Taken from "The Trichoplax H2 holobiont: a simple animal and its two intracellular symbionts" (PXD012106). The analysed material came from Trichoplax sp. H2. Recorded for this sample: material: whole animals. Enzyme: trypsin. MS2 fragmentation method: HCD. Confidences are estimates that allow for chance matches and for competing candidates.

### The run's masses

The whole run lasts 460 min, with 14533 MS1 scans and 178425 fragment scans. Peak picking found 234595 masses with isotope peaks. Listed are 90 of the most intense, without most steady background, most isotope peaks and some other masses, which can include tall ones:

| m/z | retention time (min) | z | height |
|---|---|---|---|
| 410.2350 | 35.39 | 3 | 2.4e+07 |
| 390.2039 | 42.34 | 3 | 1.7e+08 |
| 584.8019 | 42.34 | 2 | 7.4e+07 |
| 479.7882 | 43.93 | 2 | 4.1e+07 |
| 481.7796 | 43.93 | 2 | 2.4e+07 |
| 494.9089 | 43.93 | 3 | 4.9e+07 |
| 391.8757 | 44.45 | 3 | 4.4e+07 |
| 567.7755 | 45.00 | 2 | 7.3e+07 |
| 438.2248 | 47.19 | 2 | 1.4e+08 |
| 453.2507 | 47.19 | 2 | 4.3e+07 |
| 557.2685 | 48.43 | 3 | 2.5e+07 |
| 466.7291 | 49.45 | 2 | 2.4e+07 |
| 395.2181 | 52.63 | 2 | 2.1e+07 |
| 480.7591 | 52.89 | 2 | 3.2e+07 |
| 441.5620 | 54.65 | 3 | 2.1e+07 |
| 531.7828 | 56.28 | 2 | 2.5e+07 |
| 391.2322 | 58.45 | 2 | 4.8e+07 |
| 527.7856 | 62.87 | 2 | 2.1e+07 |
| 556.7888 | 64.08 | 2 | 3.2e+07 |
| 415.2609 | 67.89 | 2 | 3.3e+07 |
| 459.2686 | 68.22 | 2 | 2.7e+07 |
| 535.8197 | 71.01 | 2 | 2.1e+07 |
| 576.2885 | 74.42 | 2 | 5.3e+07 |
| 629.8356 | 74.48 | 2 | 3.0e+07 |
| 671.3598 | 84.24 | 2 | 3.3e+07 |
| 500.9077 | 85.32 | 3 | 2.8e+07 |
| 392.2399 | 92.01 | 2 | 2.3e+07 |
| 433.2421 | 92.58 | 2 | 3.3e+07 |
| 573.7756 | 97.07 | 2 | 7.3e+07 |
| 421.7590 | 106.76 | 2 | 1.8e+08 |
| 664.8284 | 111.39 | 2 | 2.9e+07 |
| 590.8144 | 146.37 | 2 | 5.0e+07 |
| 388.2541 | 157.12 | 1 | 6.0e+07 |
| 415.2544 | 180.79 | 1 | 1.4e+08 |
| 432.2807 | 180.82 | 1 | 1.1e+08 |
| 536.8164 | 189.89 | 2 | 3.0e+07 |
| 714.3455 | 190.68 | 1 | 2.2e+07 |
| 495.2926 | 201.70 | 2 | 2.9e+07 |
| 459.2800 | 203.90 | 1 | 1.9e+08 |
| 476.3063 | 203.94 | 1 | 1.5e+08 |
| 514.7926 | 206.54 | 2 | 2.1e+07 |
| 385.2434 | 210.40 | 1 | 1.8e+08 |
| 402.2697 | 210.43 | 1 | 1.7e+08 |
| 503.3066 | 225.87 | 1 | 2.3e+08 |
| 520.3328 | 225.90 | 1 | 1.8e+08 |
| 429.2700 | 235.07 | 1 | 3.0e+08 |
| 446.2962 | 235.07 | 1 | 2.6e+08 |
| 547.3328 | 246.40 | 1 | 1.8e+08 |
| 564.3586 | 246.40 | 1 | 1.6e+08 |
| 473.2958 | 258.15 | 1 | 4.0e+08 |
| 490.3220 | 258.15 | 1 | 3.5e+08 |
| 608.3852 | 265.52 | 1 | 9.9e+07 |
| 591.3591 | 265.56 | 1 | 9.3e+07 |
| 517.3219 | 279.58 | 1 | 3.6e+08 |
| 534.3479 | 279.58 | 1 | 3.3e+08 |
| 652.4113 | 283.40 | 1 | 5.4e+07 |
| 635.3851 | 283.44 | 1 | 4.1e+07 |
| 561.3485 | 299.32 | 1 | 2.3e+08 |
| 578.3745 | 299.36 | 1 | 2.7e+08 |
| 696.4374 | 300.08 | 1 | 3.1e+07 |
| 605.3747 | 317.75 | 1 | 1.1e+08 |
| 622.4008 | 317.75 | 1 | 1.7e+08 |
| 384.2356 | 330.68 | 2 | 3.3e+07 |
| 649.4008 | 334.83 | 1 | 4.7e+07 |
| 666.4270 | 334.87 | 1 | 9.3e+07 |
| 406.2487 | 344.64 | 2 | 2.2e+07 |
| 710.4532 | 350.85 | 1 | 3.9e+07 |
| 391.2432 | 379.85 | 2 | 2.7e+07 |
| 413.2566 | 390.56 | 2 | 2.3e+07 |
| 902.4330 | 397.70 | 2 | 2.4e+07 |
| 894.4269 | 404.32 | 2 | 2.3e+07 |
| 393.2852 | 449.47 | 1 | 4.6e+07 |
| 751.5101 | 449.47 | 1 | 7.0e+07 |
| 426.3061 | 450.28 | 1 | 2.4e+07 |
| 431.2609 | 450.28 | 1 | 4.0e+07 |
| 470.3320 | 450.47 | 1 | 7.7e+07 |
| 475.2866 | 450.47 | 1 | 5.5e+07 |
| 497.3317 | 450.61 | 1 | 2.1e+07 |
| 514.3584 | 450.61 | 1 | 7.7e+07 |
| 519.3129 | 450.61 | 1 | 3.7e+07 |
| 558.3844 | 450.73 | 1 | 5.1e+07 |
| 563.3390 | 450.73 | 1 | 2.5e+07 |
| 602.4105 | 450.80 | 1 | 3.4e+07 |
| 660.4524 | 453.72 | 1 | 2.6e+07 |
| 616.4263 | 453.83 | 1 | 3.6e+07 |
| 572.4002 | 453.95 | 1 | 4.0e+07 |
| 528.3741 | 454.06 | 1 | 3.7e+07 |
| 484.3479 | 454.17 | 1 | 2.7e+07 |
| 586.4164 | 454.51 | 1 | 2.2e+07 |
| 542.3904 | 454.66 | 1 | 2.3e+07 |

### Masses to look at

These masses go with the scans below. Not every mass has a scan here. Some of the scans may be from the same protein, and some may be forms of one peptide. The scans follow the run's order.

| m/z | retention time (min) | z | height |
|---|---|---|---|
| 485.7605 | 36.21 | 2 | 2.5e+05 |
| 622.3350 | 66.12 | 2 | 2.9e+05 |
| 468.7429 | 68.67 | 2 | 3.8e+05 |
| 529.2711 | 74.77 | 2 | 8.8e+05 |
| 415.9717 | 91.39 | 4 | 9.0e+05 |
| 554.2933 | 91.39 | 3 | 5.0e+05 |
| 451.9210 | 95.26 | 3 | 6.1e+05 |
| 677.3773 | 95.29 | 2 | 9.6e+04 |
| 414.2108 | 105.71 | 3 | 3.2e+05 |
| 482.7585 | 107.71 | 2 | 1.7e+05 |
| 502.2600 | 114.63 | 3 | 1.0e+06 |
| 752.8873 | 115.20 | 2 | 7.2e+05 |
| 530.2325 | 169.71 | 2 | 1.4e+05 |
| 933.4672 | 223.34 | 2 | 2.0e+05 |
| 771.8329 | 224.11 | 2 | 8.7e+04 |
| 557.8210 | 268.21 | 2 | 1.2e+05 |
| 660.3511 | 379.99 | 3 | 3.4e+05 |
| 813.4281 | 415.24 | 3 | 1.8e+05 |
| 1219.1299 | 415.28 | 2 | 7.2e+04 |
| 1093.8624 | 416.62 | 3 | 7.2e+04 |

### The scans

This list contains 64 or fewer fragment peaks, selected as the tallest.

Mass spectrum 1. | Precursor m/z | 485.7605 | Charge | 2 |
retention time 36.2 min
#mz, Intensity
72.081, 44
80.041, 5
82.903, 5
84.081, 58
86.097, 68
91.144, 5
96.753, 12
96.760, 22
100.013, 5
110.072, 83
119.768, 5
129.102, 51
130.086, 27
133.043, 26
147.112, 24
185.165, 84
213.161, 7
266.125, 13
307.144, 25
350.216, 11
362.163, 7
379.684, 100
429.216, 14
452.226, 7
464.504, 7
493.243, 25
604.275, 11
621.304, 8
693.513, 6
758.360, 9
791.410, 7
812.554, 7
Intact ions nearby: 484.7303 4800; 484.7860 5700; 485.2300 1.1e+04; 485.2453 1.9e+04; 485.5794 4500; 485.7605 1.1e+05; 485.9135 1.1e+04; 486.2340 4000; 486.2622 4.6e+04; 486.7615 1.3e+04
Hits: {"LVHQSVC(+57.02)K": 0.99}
Protein: isoleucine--tRNA ligase (TRIADDRAFT_25814, B3RWY6, Trichoplax adhaerens)
Assigned peaks: immonium V at 72.081; immonium K-NH3 at 84.081; immonium L/I at 86.097; immonium H at 110.072; y_1-H2O at 129.102; y_1-NH3 at 130.086; immonium C(cam) at 133.043; y_1 at 147.112; a_2 at 185.165; b_2 at 213.161; internal HQ at 266.125; y_2 at 307.144; b_3 at 350.216; y_6++ at 379.684; y_7++ at 429.216; internal VHQS at 452.226; y_4 at 493.243; y_5-NH3 at 604.275; y_5 at 621.304; y_6 at 758.360

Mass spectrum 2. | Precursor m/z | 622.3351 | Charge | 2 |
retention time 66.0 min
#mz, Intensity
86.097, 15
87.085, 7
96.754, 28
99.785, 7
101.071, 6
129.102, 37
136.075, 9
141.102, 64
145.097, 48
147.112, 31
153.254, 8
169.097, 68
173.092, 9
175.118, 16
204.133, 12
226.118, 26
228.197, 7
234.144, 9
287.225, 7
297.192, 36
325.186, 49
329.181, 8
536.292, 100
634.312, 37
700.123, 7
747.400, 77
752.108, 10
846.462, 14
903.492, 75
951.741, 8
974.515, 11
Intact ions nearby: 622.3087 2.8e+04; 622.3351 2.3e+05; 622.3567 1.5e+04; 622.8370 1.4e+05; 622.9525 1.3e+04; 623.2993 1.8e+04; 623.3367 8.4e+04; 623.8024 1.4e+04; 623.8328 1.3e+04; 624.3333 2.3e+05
Hits: {"TAPAGVITNQGSK": 0.99}
Protein: Uncharacterized protein (TRIADDRAFT_54225, B3RRG1, Trichoplax adhaerens)
Assigned peaks: immonium L/I at 86.097; immonium Q at 101.071; y_1-H2O at 129.102; internal AP-CO at 141.102; a_2 at 145.097; y_1 at 147.112; internal AP at 169.097; b_2 at 173.092; internal PAG at 226.118; y_2 at 234.144; internal PAGV at 325.186; internal ITN at 329.181; y_11++ at 536.292; y_6 at 634.312; y_7 at 747.400; y_8 at 846.462; y_9 at 903.492; y_10 at 974.515

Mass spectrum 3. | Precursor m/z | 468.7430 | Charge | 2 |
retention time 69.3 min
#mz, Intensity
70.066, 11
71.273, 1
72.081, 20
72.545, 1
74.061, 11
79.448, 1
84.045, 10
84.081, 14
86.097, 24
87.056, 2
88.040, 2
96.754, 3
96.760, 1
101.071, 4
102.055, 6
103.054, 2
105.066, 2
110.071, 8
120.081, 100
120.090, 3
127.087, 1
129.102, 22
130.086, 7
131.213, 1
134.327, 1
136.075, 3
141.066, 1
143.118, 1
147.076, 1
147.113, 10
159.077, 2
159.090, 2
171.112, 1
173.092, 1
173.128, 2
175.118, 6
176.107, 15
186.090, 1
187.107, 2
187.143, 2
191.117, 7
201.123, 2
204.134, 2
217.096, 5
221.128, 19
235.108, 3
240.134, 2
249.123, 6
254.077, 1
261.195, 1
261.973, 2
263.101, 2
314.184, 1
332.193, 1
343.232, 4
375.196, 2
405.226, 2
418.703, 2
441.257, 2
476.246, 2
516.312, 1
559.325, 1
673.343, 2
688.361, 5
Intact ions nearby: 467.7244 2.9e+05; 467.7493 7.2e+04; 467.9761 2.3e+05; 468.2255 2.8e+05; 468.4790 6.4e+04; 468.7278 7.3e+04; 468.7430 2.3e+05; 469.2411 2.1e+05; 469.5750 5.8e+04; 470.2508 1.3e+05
Hits: {"FTGDALQGK": 0.98}
Protein: isoleucine--tRNA ligase (TRIADDRAFT_25814, B3RWY6, Trichoplax adhaerens)
Assigned peaks: immonium T at 74.061; immonium Q-NH3 at 84.045; immonium K-NH3 at 84.081; immonium L/I at 86.097; immonium D at 88.040; immonium Q at 101.071; immonium F at 120.081; y_1-H2O at 129.102; y_1-NH3 at 130.086; internal TG-H2O at 141.066; y_1 at 147.113; internal TG at 159.077; y_2-NH3 at 187.107; y_2 at 204.134; a_2 at 221.128; b_2 at 249.123; y_3-H2O at 314.184; y_3 at 332.193; y_5 at 516.312; y_7 at 688.361

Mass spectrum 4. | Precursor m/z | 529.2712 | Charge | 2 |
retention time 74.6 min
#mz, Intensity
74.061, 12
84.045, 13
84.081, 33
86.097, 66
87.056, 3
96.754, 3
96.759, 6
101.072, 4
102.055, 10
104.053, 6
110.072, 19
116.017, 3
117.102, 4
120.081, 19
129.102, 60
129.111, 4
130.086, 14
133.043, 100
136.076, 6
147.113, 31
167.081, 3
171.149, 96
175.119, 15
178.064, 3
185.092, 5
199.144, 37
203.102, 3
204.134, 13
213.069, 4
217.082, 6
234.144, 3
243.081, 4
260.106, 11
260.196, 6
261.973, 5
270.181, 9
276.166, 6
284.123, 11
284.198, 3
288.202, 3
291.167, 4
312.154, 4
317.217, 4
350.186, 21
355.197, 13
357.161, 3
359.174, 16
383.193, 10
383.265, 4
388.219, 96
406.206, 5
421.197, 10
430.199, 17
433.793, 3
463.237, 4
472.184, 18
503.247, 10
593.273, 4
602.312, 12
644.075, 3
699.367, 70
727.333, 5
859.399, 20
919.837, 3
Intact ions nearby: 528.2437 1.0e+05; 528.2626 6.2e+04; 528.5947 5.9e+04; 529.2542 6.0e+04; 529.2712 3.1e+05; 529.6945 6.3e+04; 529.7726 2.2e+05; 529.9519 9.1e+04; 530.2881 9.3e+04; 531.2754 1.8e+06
Hits: {"VVC(+57.02)PVDPSGK": 0.99}
Protein: isoleucine--tRNA ligase (TRIADDRAFT_25814, B3RWY6, Trichoplax adhaerens)
Assigned peaks: immonium K-NH3 at 84.081; y_1-H2O at 129.102; y_1-NH3 at 130.086; immonium C(cam) at 133.043; y_1 at 147.113; internal PS-H2O at 167.081; a_2 at 171.149; internal PS at 185.092; b_2 at 199.144; y_2 at 204.134; internal VC(+57.02) at 260.106; y_3 at 291.167; internal PVD at 312.154; y_7++ at 350.186; internal VC(+57.02)P at 357.161; b_3 at 359.174; y_4 at 388.219; y_8-H2O++ at 421.197; y_8++ at 430.199; internal C(+57.02)PVD at 472.184; y_5 at 503.247; y_6 at 602.312; y_7 at 699.367; y_8 at 859.399

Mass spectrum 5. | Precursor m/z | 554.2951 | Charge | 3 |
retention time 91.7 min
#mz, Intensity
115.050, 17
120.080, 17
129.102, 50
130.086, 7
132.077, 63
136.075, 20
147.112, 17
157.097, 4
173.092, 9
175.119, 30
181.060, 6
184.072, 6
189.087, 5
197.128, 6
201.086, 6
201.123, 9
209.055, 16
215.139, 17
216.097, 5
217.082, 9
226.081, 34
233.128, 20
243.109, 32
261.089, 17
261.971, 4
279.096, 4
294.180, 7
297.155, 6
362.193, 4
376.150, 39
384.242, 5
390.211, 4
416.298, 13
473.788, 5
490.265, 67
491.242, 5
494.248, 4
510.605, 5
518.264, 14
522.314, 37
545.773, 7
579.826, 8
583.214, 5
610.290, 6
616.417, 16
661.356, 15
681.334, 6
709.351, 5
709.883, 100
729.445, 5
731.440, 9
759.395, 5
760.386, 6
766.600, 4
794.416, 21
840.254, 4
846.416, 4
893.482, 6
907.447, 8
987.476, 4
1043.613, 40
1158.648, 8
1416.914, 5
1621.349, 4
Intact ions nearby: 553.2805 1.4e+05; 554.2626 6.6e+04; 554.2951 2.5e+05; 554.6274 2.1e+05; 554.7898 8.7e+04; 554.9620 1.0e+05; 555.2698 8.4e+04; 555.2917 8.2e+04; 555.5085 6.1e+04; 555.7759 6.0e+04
Hits: {"NQPYDPSKDSILKR": 0.99}
Protein: V-type proton ATPase subunit F (TRIADDRAFT_37267, B3RMB4, Trichoplax adhaerens)
Assigned peaks: immonium Y at 136.075; y_1 at 175.119; b_2-NH3 at 226.081; b_2 at 243.109; internal PYD at 376.150; y_3 at 416.298; y_8++ at 473.788; y_9++ at 522.314; y_10++ at 579.826; y_5 at 616.417; y_11++ at 661.356; y_12++ at 709.883; y_6 at 731.440; y_9 at 1043.613; y_10 at 1158.648

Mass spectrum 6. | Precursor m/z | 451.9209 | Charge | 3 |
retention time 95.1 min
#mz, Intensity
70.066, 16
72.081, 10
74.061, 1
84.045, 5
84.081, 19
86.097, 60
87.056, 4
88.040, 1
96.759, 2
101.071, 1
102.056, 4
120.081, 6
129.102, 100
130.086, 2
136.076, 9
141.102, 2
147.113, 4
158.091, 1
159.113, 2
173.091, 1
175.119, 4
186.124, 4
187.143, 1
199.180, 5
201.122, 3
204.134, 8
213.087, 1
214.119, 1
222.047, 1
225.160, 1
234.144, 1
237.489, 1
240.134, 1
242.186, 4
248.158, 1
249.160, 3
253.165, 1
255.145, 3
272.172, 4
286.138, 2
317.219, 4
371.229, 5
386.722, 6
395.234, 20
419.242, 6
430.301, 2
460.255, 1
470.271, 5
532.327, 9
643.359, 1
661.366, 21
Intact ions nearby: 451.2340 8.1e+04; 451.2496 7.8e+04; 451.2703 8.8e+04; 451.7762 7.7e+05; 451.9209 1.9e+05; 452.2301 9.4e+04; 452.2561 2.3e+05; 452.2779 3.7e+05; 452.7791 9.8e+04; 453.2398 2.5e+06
Hits: {"LRAEPDNQLLGK": 0.90}
Protein: isoleucine--tRNA ligase (TRIADDRAFT_25814, B3RWY6, Trichoplax adhaerens)
Assigned peaks: immonium P at 70.066; y_1++ at 74.061; immonium E-H2O at 84.045; immonium K-NH3 at 84.081; immonium L/I at 86.097; immonium N at 87.056; immonium D at 88.040; immonium Q at 101.071; immonium E at 102.056; y_1-H2O at 129.102; y_1-NH3 at 130.086; y_1 at 147.113; y_3++ at 159.113; y_2-H2O at 186.124; y_2 at 204.134; b_2-NH3 at 253.165; y_3 at 317.219; y_4 at 430.301; b_4 at 470.271

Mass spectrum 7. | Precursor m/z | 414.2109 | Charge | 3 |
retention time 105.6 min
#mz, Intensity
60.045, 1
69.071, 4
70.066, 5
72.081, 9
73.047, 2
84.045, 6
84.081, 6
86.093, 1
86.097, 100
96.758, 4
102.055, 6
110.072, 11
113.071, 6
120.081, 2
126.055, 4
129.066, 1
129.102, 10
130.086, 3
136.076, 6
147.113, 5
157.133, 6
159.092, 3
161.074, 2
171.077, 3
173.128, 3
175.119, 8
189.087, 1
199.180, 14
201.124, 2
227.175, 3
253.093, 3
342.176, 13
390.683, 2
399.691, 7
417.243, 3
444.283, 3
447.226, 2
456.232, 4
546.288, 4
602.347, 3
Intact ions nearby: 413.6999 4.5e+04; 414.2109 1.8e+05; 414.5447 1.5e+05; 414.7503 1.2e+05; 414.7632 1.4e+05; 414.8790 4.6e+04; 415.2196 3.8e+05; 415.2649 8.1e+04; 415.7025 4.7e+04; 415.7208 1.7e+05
Hits: {"ESLIDHEIER": 0.99}
Protein: isoleucine--tRNA ligase (TRIADDRAFT_25814, B3RWY6, Trichoplax adhaerens)
Assigned peaks: immonium S at 60.045; immonium E-H2O at 84.045; immonium L/I at 86.097; a_1 at 102.055; immonium H at 110.072; internal SL-CO at 173.128; y_1 at 175.119; a_2 at 189.087; internal LI-CO at 199.180; internal SL at 201.124; internal LI at 227.175; internal DH at 253.093; y_5++ at 342.176; y_6-H2O++ at 390.683; y_6++ at 399.691; y_3 at 417.243; y_7-H2O++ at 447.226; y_7++ at 456.232; y_4 at 546.288

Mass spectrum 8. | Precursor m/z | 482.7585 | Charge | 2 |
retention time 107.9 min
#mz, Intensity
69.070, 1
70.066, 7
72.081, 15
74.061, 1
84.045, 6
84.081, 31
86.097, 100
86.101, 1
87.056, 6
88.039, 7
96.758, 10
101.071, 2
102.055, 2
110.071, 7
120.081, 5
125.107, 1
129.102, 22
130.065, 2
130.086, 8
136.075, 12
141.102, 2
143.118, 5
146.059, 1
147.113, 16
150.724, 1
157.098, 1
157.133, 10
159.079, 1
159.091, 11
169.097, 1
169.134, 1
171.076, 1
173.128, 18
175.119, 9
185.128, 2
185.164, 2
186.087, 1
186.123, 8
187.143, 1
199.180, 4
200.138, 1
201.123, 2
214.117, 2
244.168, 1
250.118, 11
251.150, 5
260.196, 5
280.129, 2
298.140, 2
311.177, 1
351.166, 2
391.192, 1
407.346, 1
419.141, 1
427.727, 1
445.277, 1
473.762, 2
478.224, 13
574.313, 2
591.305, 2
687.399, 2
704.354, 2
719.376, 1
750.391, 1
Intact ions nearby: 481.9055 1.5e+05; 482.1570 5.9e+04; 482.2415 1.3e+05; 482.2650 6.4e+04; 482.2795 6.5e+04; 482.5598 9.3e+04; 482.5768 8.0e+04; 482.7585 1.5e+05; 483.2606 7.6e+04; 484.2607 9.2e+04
Hits: {"NYIENAIK": 0.65}
Protein: isoleucine--tRNA ligase (TRIADDRAFT_25814, B3RWY6, Trichoplax adhaerens), if the peptide is right
Assigned peaks: immonium E-H2O at 84.045; immonium K-NH3 at 84.081; immonium L/I at 86.097; a_1 at 87.056; immonium E at 102.055; y_1-H2O at 129.102; y_1-NH3 at 130.086; immonium Y at 136.075; y_1 at 147.113; internal AI-CO at 157.133; internal AI at 185.128; internal NA at 186.087; a_2 at 250.118; y_2 at 260.196; b_3 at 391.192; y_4 at 445.277; precursor-H2O++ at 473.762; y_5 at 574.313; y_6 at 687.399

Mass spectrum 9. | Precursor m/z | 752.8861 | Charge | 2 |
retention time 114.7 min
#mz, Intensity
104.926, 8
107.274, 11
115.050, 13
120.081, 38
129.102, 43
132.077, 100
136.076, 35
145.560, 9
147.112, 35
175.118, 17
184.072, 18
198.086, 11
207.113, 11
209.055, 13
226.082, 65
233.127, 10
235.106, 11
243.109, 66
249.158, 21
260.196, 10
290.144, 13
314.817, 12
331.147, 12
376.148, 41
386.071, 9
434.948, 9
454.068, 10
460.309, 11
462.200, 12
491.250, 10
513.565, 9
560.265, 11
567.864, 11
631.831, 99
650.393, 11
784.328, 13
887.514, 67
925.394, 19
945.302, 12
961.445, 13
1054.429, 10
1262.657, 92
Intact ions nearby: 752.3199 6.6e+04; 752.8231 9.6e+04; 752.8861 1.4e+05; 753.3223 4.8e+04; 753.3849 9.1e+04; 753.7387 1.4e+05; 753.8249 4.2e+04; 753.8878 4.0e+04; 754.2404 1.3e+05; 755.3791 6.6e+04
Relative to scan 5, the neutral mass is about 156.11 Da lighter. Shared peaks include that scan's b_2. Shifted by that mass, divided by the ion's charge: that scan's y_3 to 260.196 (y_2 here), y_5 to 460.309 (y_4 here), y_9 to 887.514 (y_8 here), y_12++ to 631.831 (y_11++ here).
Hits: {"NQPYDPSKDSILK": 0.90}
Protein: V-type proton ATPase subunit F (TRIADDRAFT_37267, B3RMB4, Trichoplax adhaerens)
Assigned peaks: y_1-H2O at 129.102; immonium Y at 136.076; y_1 at 147.112; b_2-NH3 at 226.082; b_2 at 243.109; y_2 at 260.196; internal PYD at 376.148; y_4 at 460.309; y_11++ at 631.831; b_7-H2O at 784.328; y_8 at 887.514; y_11 at 1262.657

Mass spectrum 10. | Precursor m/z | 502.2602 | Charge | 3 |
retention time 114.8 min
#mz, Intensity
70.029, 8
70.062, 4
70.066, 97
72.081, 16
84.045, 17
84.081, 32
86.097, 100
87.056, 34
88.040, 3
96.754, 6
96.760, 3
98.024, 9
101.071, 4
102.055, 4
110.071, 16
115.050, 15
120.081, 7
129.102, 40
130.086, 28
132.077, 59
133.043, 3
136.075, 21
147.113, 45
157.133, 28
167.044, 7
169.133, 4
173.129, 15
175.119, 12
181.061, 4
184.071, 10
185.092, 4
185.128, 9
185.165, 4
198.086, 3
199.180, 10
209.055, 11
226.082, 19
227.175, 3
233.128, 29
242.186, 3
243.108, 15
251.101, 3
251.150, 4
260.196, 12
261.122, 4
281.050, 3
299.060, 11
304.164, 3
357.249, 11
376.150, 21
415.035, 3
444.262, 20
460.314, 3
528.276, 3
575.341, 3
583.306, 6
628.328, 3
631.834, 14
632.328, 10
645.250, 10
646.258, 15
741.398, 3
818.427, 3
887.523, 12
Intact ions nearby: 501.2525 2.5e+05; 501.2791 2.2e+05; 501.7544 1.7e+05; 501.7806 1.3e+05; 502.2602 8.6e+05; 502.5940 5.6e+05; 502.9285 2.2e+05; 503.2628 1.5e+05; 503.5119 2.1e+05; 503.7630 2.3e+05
Same neutral mass as scan 9, in a different charge state and at about the same time. Recurring here: that scan's b_2, y_1, y_2, y_4, y_8 and y_11++.
Hits: {"NQPYDPSKDSILK": 0.99}
Protein: V-type proton ATPase subunit F (TRIADDRAFT_37267, B3RMB4, Trichoplax adhaerens)
Assigned peaks: immonium P at 70.066; immonium Q-NH3 at 84.045; immonium K-NH3 at 84.081; immonium L/I at 86.097; a_1 at 87.056; immonium D at 88.040; immonium Q at 101.071; y_1-H2O at 129.102; y_1-NH3 at 130.086; immonium Y at 136.075; y_1 at 147.113; internal PS at 185.092; internal IL-CO at 199.180; b_2-NH3 at 226.082; internal IL at 227.175; internal PY-CO at 233.128; y_2-H2O at 242.186; b_2 at 243.108; y_2 at 260.196; internal PY at 261.122; internal PYD at 376.150; y_8++ at 444.262; y_4 at 460.314; y_5 at 575.341; y_10++ at 583.306; internal PSKDSI at 628.328; y_11++ at 631.834; y_8 at 887.523

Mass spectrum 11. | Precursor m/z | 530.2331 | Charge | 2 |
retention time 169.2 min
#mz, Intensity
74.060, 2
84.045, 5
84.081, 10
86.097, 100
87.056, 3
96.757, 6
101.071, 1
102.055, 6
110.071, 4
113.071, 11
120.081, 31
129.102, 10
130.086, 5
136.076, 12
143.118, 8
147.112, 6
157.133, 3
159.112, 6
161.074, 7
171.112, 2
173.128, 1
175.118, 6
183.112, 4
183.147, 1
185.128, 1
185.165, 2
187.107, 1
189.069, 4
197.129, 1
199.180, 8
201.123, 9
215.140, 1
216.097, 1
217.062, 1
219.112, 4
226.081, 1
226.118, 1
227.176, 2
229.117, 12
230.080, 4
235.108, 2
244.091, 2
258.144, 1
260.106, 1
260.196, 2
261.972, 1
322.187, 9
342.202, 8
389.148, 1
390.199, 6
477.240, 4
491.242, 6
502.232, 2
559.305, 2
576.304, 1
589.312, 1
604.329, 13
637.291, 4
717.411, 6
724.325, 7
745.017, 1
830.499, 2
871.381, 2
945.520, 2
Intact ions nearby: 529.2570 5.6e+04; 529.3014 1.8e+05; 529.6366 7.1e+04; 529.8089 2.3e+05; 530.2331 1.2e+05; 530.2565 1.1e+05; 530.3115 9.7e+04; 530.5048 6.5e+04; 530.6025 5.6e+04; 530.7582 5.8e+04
Hits: {"GMFSAEDFR": 0.99}
Protein: V-type proton ATPase subunit F (TRIADDRAFT_37267, B3RMB4, Trichoplax adhaerens)
Assigned peaks: immonium E-H2O at 84.045; immonium E at 102.055; immonium F at 120.081; a_2 at 161.074; y_1 at 175.118; b_2 at 189.069; y_2 at 322.187; y_5 at 637.291; y_6 at 724.325
Probably co-isolated: IDIILTNEK, charge 2, m/z 529.81; its peaks: y_1 at 147.112; b_2 at 229.117; b_3 at 342.202; y_3 at 390.199; y_4 at 491.242; y_5 at 604.329; y_6 at 717.411; y_7 at 830.499; y_8 at 945.520

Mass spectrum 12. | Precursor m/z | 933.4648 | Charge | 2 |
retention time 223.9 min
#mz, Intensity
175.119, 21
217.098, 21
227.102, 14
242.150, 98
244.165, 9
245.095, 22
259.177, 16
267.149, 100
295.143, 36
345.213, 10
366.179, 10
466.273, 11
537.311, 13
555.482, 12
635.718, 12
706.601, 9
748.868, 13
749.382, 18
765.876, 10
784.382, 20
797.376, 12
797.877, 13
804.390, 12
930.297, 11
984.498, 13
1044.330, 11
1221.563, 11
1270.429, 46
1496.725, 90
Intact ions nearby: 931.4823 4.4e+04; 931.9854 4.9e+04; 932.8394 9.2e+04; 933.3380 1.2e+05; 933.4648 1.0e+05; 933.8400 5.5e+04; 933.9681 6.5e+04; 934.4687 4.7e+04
Hits: {"AGLQPSNDVTVFYETPK": 0.90}
Protein: isoleucine--tRNA ligase (TRIADDRAFT_25814, B3RWY6, Trichoplax adhaerens)
Assigned peaks: b_3 at 242.150; y_2 at 244.165; y_3 at 345.213; y_13++ at 748.868; y_6 at 784.382; y_14-NH3++ at 804.390; y_8 at 984.498; y_13 at 1496.725

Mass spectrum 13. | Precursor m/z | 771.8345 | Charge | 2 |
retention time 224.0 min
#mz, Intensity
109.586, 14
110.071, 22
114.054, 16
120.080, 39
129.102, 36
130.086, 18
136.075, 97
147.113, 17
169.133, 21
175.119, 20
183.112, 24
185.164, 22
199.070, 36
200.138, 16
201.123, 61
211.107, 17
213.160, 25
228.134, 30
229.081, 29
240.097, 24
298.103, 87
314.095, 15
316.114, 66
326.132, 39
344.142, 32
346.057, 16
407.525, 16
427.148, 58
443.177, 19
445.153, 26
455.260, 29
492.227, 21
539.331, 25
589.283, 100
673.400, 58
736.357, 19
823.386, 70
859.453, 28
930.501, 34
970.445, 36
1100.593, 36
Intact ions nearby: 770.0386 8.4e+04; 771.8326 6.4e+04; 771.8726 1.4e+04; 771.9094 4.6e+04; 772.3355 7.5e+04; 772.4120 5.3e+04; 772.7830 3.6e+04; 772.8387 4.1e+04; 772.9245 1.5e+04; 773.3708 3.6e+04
Hits: {"(+42.01)-ADSEQFSFPSEEK": 0.99}
Protein: isoleucine--tRNA ligase (TRIADDRAFT_25814, B3RWY6, Trichoplax adhaerens)
Assigned peaks: b_1 at 114.054; immonium F at 120.080; y_1-H2O at 129.102; y_1-NH3 at 130.086; y_1 at 147.113; b_2 at 229.081; b_3-H2O at 298.103; b_3 at 316.114; b_4-H2O at 427.148; internal PSEE at 443.177; b_4 at 445.153; y_4 at 492.227; y_5 at 589.283; y_6 at 736.357; y_7 at 823.386; y_8 at 970.445

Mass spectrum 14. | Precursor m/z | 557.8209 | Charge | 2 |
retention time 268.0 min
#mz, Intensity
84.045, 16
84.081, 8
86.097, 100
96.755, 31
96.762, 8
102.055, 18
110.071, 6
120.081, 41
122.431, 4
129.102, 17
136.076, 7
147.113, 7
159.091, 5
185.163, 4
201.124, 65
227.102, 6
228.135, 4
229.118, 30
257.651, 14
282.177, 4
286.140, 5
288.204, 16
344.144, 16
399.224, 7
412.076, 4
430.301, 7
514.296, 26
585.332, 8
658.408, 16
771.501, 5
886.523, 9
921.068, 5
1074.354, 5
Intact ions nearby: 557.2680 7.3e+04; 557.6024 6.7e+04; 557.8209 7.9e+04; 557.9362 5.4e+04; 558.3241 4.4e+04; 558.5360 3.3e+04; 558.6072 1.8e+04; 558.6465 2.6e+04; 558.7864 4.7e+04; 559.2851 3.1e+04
Hits: {"VEDIIDGLLK": 0.99}
Protein: isoleucine--tRNA ligase (TRIADDRAFT_25814, B3RWY6, Trichoplax adhaerens)
Assigned peaks: immonium E-H2O at 84.045; immonium K-NH3 at 84.081; immonium L/I at 86.097; immonium E at 102.055; y_1-H2O at 129.102; y_1 at 147.113; a_2 at 201.124; b_2 at 229.118; internal IDG at 286.140; b_3 at 344.144; internal IIDG at 399.224; y_4 at 430.301; y_6 at 658.408; y_7 at 771.501; y_8 at 886.523

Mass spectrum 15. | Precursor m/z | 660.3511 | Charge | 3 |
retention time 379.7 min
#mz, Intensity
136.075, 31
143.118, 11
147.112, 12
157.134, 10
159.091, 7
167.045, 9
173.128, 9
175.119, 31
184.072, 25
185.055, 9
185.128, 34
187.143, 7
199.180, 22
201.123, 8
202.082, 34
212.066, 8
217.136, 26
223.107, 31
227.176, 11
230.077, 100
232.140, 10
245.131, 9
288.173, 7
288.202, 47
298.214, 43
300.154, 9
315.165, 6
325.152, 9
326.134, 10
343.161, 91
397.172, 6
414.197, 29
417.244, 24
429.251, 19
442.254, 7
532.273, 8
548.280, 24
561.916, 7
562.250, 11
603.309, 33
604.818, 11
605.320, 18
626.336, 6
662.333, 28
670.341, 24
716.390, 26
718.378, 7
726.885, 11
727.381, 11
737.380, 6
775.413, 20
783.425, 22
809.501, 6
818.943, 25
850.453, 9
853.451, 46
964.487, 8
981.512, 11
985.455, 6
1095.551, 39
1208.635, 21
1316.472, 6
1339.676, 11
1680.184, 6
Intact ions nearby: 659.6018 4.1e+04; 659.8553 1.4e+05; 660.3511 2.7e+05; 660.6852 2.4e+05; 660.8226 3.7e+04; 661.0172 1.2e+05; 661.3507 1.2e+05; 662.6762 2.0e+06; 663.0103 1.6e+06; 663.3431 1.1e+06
Hits: {"NDIAIIMINQHIADEIR": 0.99}
Protein: V-type proton ATPase subunit F (TRIADDRAFT_37267, B3RMB4, Trichoplax adhaerens)
Assigned peaks: internal IA-CO at 157.134; y_1 at 175.119; internal IA at 185.128; internal II-CO at 199.180; a_2 at 202.082; b_2-H2O at 212.066; internal IM-CO at 217.136; internal II at 227.176; b_2 at 230.077; internal IM at 245.131; y_2 at 288.202; internal IAI at 298.214; internal DIA at 300.154; a_3 at 315.165; b_3-H2O at 325.152; b_3-NH3 at 326.134; b_3 at 343.161; b_4-NH3 at 397.172; b_4 at 414.197; y_3 at 417.244; internal AIIM at 429.251; y_4 at 532.273; y_9++ at 548.280; y_5 at 603.309; y_10++ at 604.818; y_11++ at 670.341; y_6 at 716.390; y_12++ at 726.885; y_12++ isotope at 727.381; y_13++ at 783.425; y_14++ at 818.943; y_7 at 853.451; y_8-NH3 at 964.487; y_8 at 981.512; y_9 at 1095.551; y_10 at 1208.635; y_11 at 1339.676

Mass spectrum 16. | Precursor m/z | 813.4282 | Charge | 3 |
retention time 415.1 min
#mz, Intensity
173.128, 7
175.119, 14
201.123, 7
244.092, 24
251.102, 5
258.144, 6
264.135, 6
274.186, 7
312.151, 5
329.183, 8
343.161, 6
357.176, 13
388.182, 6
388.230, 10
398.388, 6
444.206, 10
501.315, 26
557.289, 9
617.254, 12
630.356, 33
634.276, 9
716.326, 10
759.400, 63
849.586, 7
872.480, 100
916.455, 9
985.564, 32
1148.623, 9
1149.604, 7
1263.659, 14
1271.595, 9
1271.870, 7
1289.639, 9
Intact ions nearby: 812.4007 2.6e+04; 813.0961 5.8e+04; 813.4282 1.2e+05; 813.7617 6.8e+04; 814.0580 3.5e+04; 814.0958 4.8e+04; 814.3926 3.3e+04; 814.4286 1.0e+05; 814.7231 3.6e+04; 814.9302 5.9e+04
Hits: {"QYLNDVLSLQDYILEELNVR with an M+1 precursor": 0.99}
Protein: isoleucine--tRNA ligase (TRIADDRAFT_25814, B3RWY6, Trichoplax adhaerens)
Assigned peaks: internal LS-CO at 173.128; y_1 at 175.119; internal LS at 201.123; internal QD at 244.092; a_2 at 264.135; y_2 at 274.186; internal SLQ at 329.183; internal LND at 343.161; internal LQD at 357.176; b_3-NH3 at 388.182; y_3 at 388.230; internal SLQD at 444.206; y_4 at 501.315; b_5-NH3 at 617.254; y_5 at 630.356; b_5 at 634.276; b_6-NH3 at 716.326; y_6 at 759.400; y_7 at 872.480; b_8-NH3 at 916.455; y_8 at 985.564; y_9 at 1148.623; y_10 at 1263.659; b_11 at 1289.639

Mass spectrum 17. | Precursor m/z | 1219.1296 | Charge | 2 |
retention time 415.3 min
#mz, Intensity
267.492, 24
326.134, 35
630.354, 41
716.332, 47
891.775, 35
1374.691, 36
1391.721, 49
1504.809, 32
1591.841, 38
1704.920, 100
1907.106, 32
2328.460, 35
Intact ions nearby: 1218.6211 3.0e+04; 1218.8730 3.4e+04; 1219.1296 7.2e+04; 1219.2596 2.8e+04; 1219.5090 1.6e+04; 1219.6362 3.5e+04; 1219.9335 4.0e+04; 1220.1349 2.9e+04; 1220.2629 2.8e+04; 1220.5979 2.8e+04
Hits: {"QYLNDVLSLQDYILEELNVR": 0.90}
Protein: isoleucine--tRNA ligase (TRIADDRAFT_25814, B3RWY6, Trichoplax adhaerens)
Assigned peaks: y_5 at 630.354; b_6-NH3 at 716.332; y_11-NH3 at 1374.691; y_11 at 1391.721; y_12 at 1504.809; y_13 at 1591.841; y_14 at 1704.920

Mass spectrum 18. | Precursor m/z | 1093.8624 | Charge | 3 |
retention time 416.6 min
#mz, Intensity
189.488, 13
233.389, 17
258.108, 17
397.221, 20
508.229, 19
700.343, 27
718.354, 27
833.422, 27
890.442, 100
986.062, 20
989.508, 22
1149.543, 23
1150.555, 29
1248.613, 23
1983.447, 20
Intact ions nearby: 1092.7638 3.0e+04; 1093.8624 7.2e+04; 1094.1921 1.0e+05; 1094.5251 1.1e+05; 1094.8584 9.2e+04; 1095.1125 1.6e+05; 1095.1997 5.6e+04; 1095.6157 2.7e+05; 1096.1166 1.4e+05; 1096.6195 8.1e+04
Hits: {"YWGTPIPLWVSEDMQEVVC(+57.02)VGSIDELEK": 0.90}
Protein: isoleucine--tRNA ligase (TRIADDRAFT_25814, B3RWY6, Trichoplax adhaerens)
Assigned peaks: internal QE at 258.108; internal PLW at 397.221; b_6-H2O at 700.343; b_6 at 718.354; y_7 at 833.422; y_8 at 890.442; y_9 at 989.508; y_10 at 1149.543; y_10 isotope at 1150.555; y_11 at 1248.613

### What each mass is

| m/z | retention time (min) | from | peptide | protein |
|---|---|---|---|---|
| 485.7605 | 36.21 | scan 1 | LVHQSVC(+57.02)K | isoleucine--tRNA ligase (B3RWY6) |
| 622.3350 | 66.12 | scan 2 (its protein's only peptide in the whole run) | TAPAGVITNQGSK | Uncharacterized protein (B3RRG1) (rests on one peptide) |
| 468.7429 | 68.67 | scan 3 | FTGDALQGK | isoleucine--tRNA ligase (B3RWY6) |
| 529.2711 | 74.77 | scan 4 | VVC(+57.02)PVDPSGK | isoleucine--tRNA ligase (B3RWY6) |
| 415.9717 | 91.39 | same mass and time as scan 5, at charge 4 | NQPYDPSKDSILKR | V-type proton ATPase subunit F (B3RMB4) |
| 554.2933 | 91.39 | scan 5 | NQPYDPSKDSILKR | V-type proton ATPase subunit F (B3RMB4) |
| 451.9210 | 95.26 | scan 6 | LRAEPDNQLLGK | isoleucine--tRNA ligase (B3RWY6) |
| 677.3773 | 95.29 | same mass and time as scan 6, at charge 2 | LRAEPDNQLLGK | isoleucine--tRNA ligase (B3RWY6) |
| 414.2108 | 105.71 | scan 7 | ESLIDHEIER | isoleucine--tRNA ligase (B3RWY6) |
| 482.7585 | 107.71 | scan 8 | NYIENAIK (uncertain) | isoleucine--tRNA ligase (B3RWY6), if the peptide is right |
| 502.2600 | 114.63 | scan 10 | NQPYDPSKDSILK | V-type proton ATPase subunit F (B3RMB4) |
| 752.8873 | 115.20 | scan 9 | NQPYDPSKDSILK | V-type proton ATPase subunit F (B3RMB4) |
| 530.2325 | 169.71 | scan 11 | GMFSAEDFR | V-type proton ATPase subunit F (B3RMB4) |
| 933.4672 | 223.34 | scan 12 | AGLQPSNDVTVFYETPK | isoleucine--tRNA ligase (B3RWY6) |
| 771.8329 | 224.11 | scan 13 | (+42.01)-ADSEQFSFPSEEK | isoleucine--tRNA ligase (B3RWY6) |
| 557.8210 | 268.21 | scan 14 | VEDIIDGLLK | isoleucine--tRNA ligase (B3RWY6) |
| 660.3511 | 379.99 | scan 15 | NDIAIIMINQHIADEIR | V-type proton ATPase subunit F (B3RMB4) |
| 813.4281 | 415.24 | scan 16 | QYLNDVLSLQDYILEELNVR with an M+1 precursor | isoleucine--tRNA ligase (B3RWY6) |
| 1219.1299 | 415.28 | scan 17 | QYLNDVLSLQDYILEELNVR | isoleucine--tRNA ligase (B3RWY6) |
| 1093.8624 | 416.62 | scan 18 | YWGTPIPLWVSEDMQEVVC(+57.02)VGSIDELEK | isoleucine--tRNA ligase (B3RWY6) |

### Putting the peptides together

- Scans 1, 3, 4, 6, 7, 12, 13, 14, 16, 17 and 18: 10 peptides of isoleucine--tRNA ligase (TRIADDRAFT_25814, B3RWY6, Trichoplax adhaerens). These scans cover residues 2-14, 277-285, 346-355, 385-392, 417-426, 462-489, 811-820, 858-877, 892-903 and 1002-1018 of its 1065 residues. Scan 8 may belong here too.
- Scans 5, 9, 10, 11 and 15: 4 peptides of V-type proton ATPase subunit F (TRIADDRAFT_37267, B3RMB4, Trichoplax adhaerens). These scans cover residues 68-84, 104-117 and 120-128 of its 128 residues.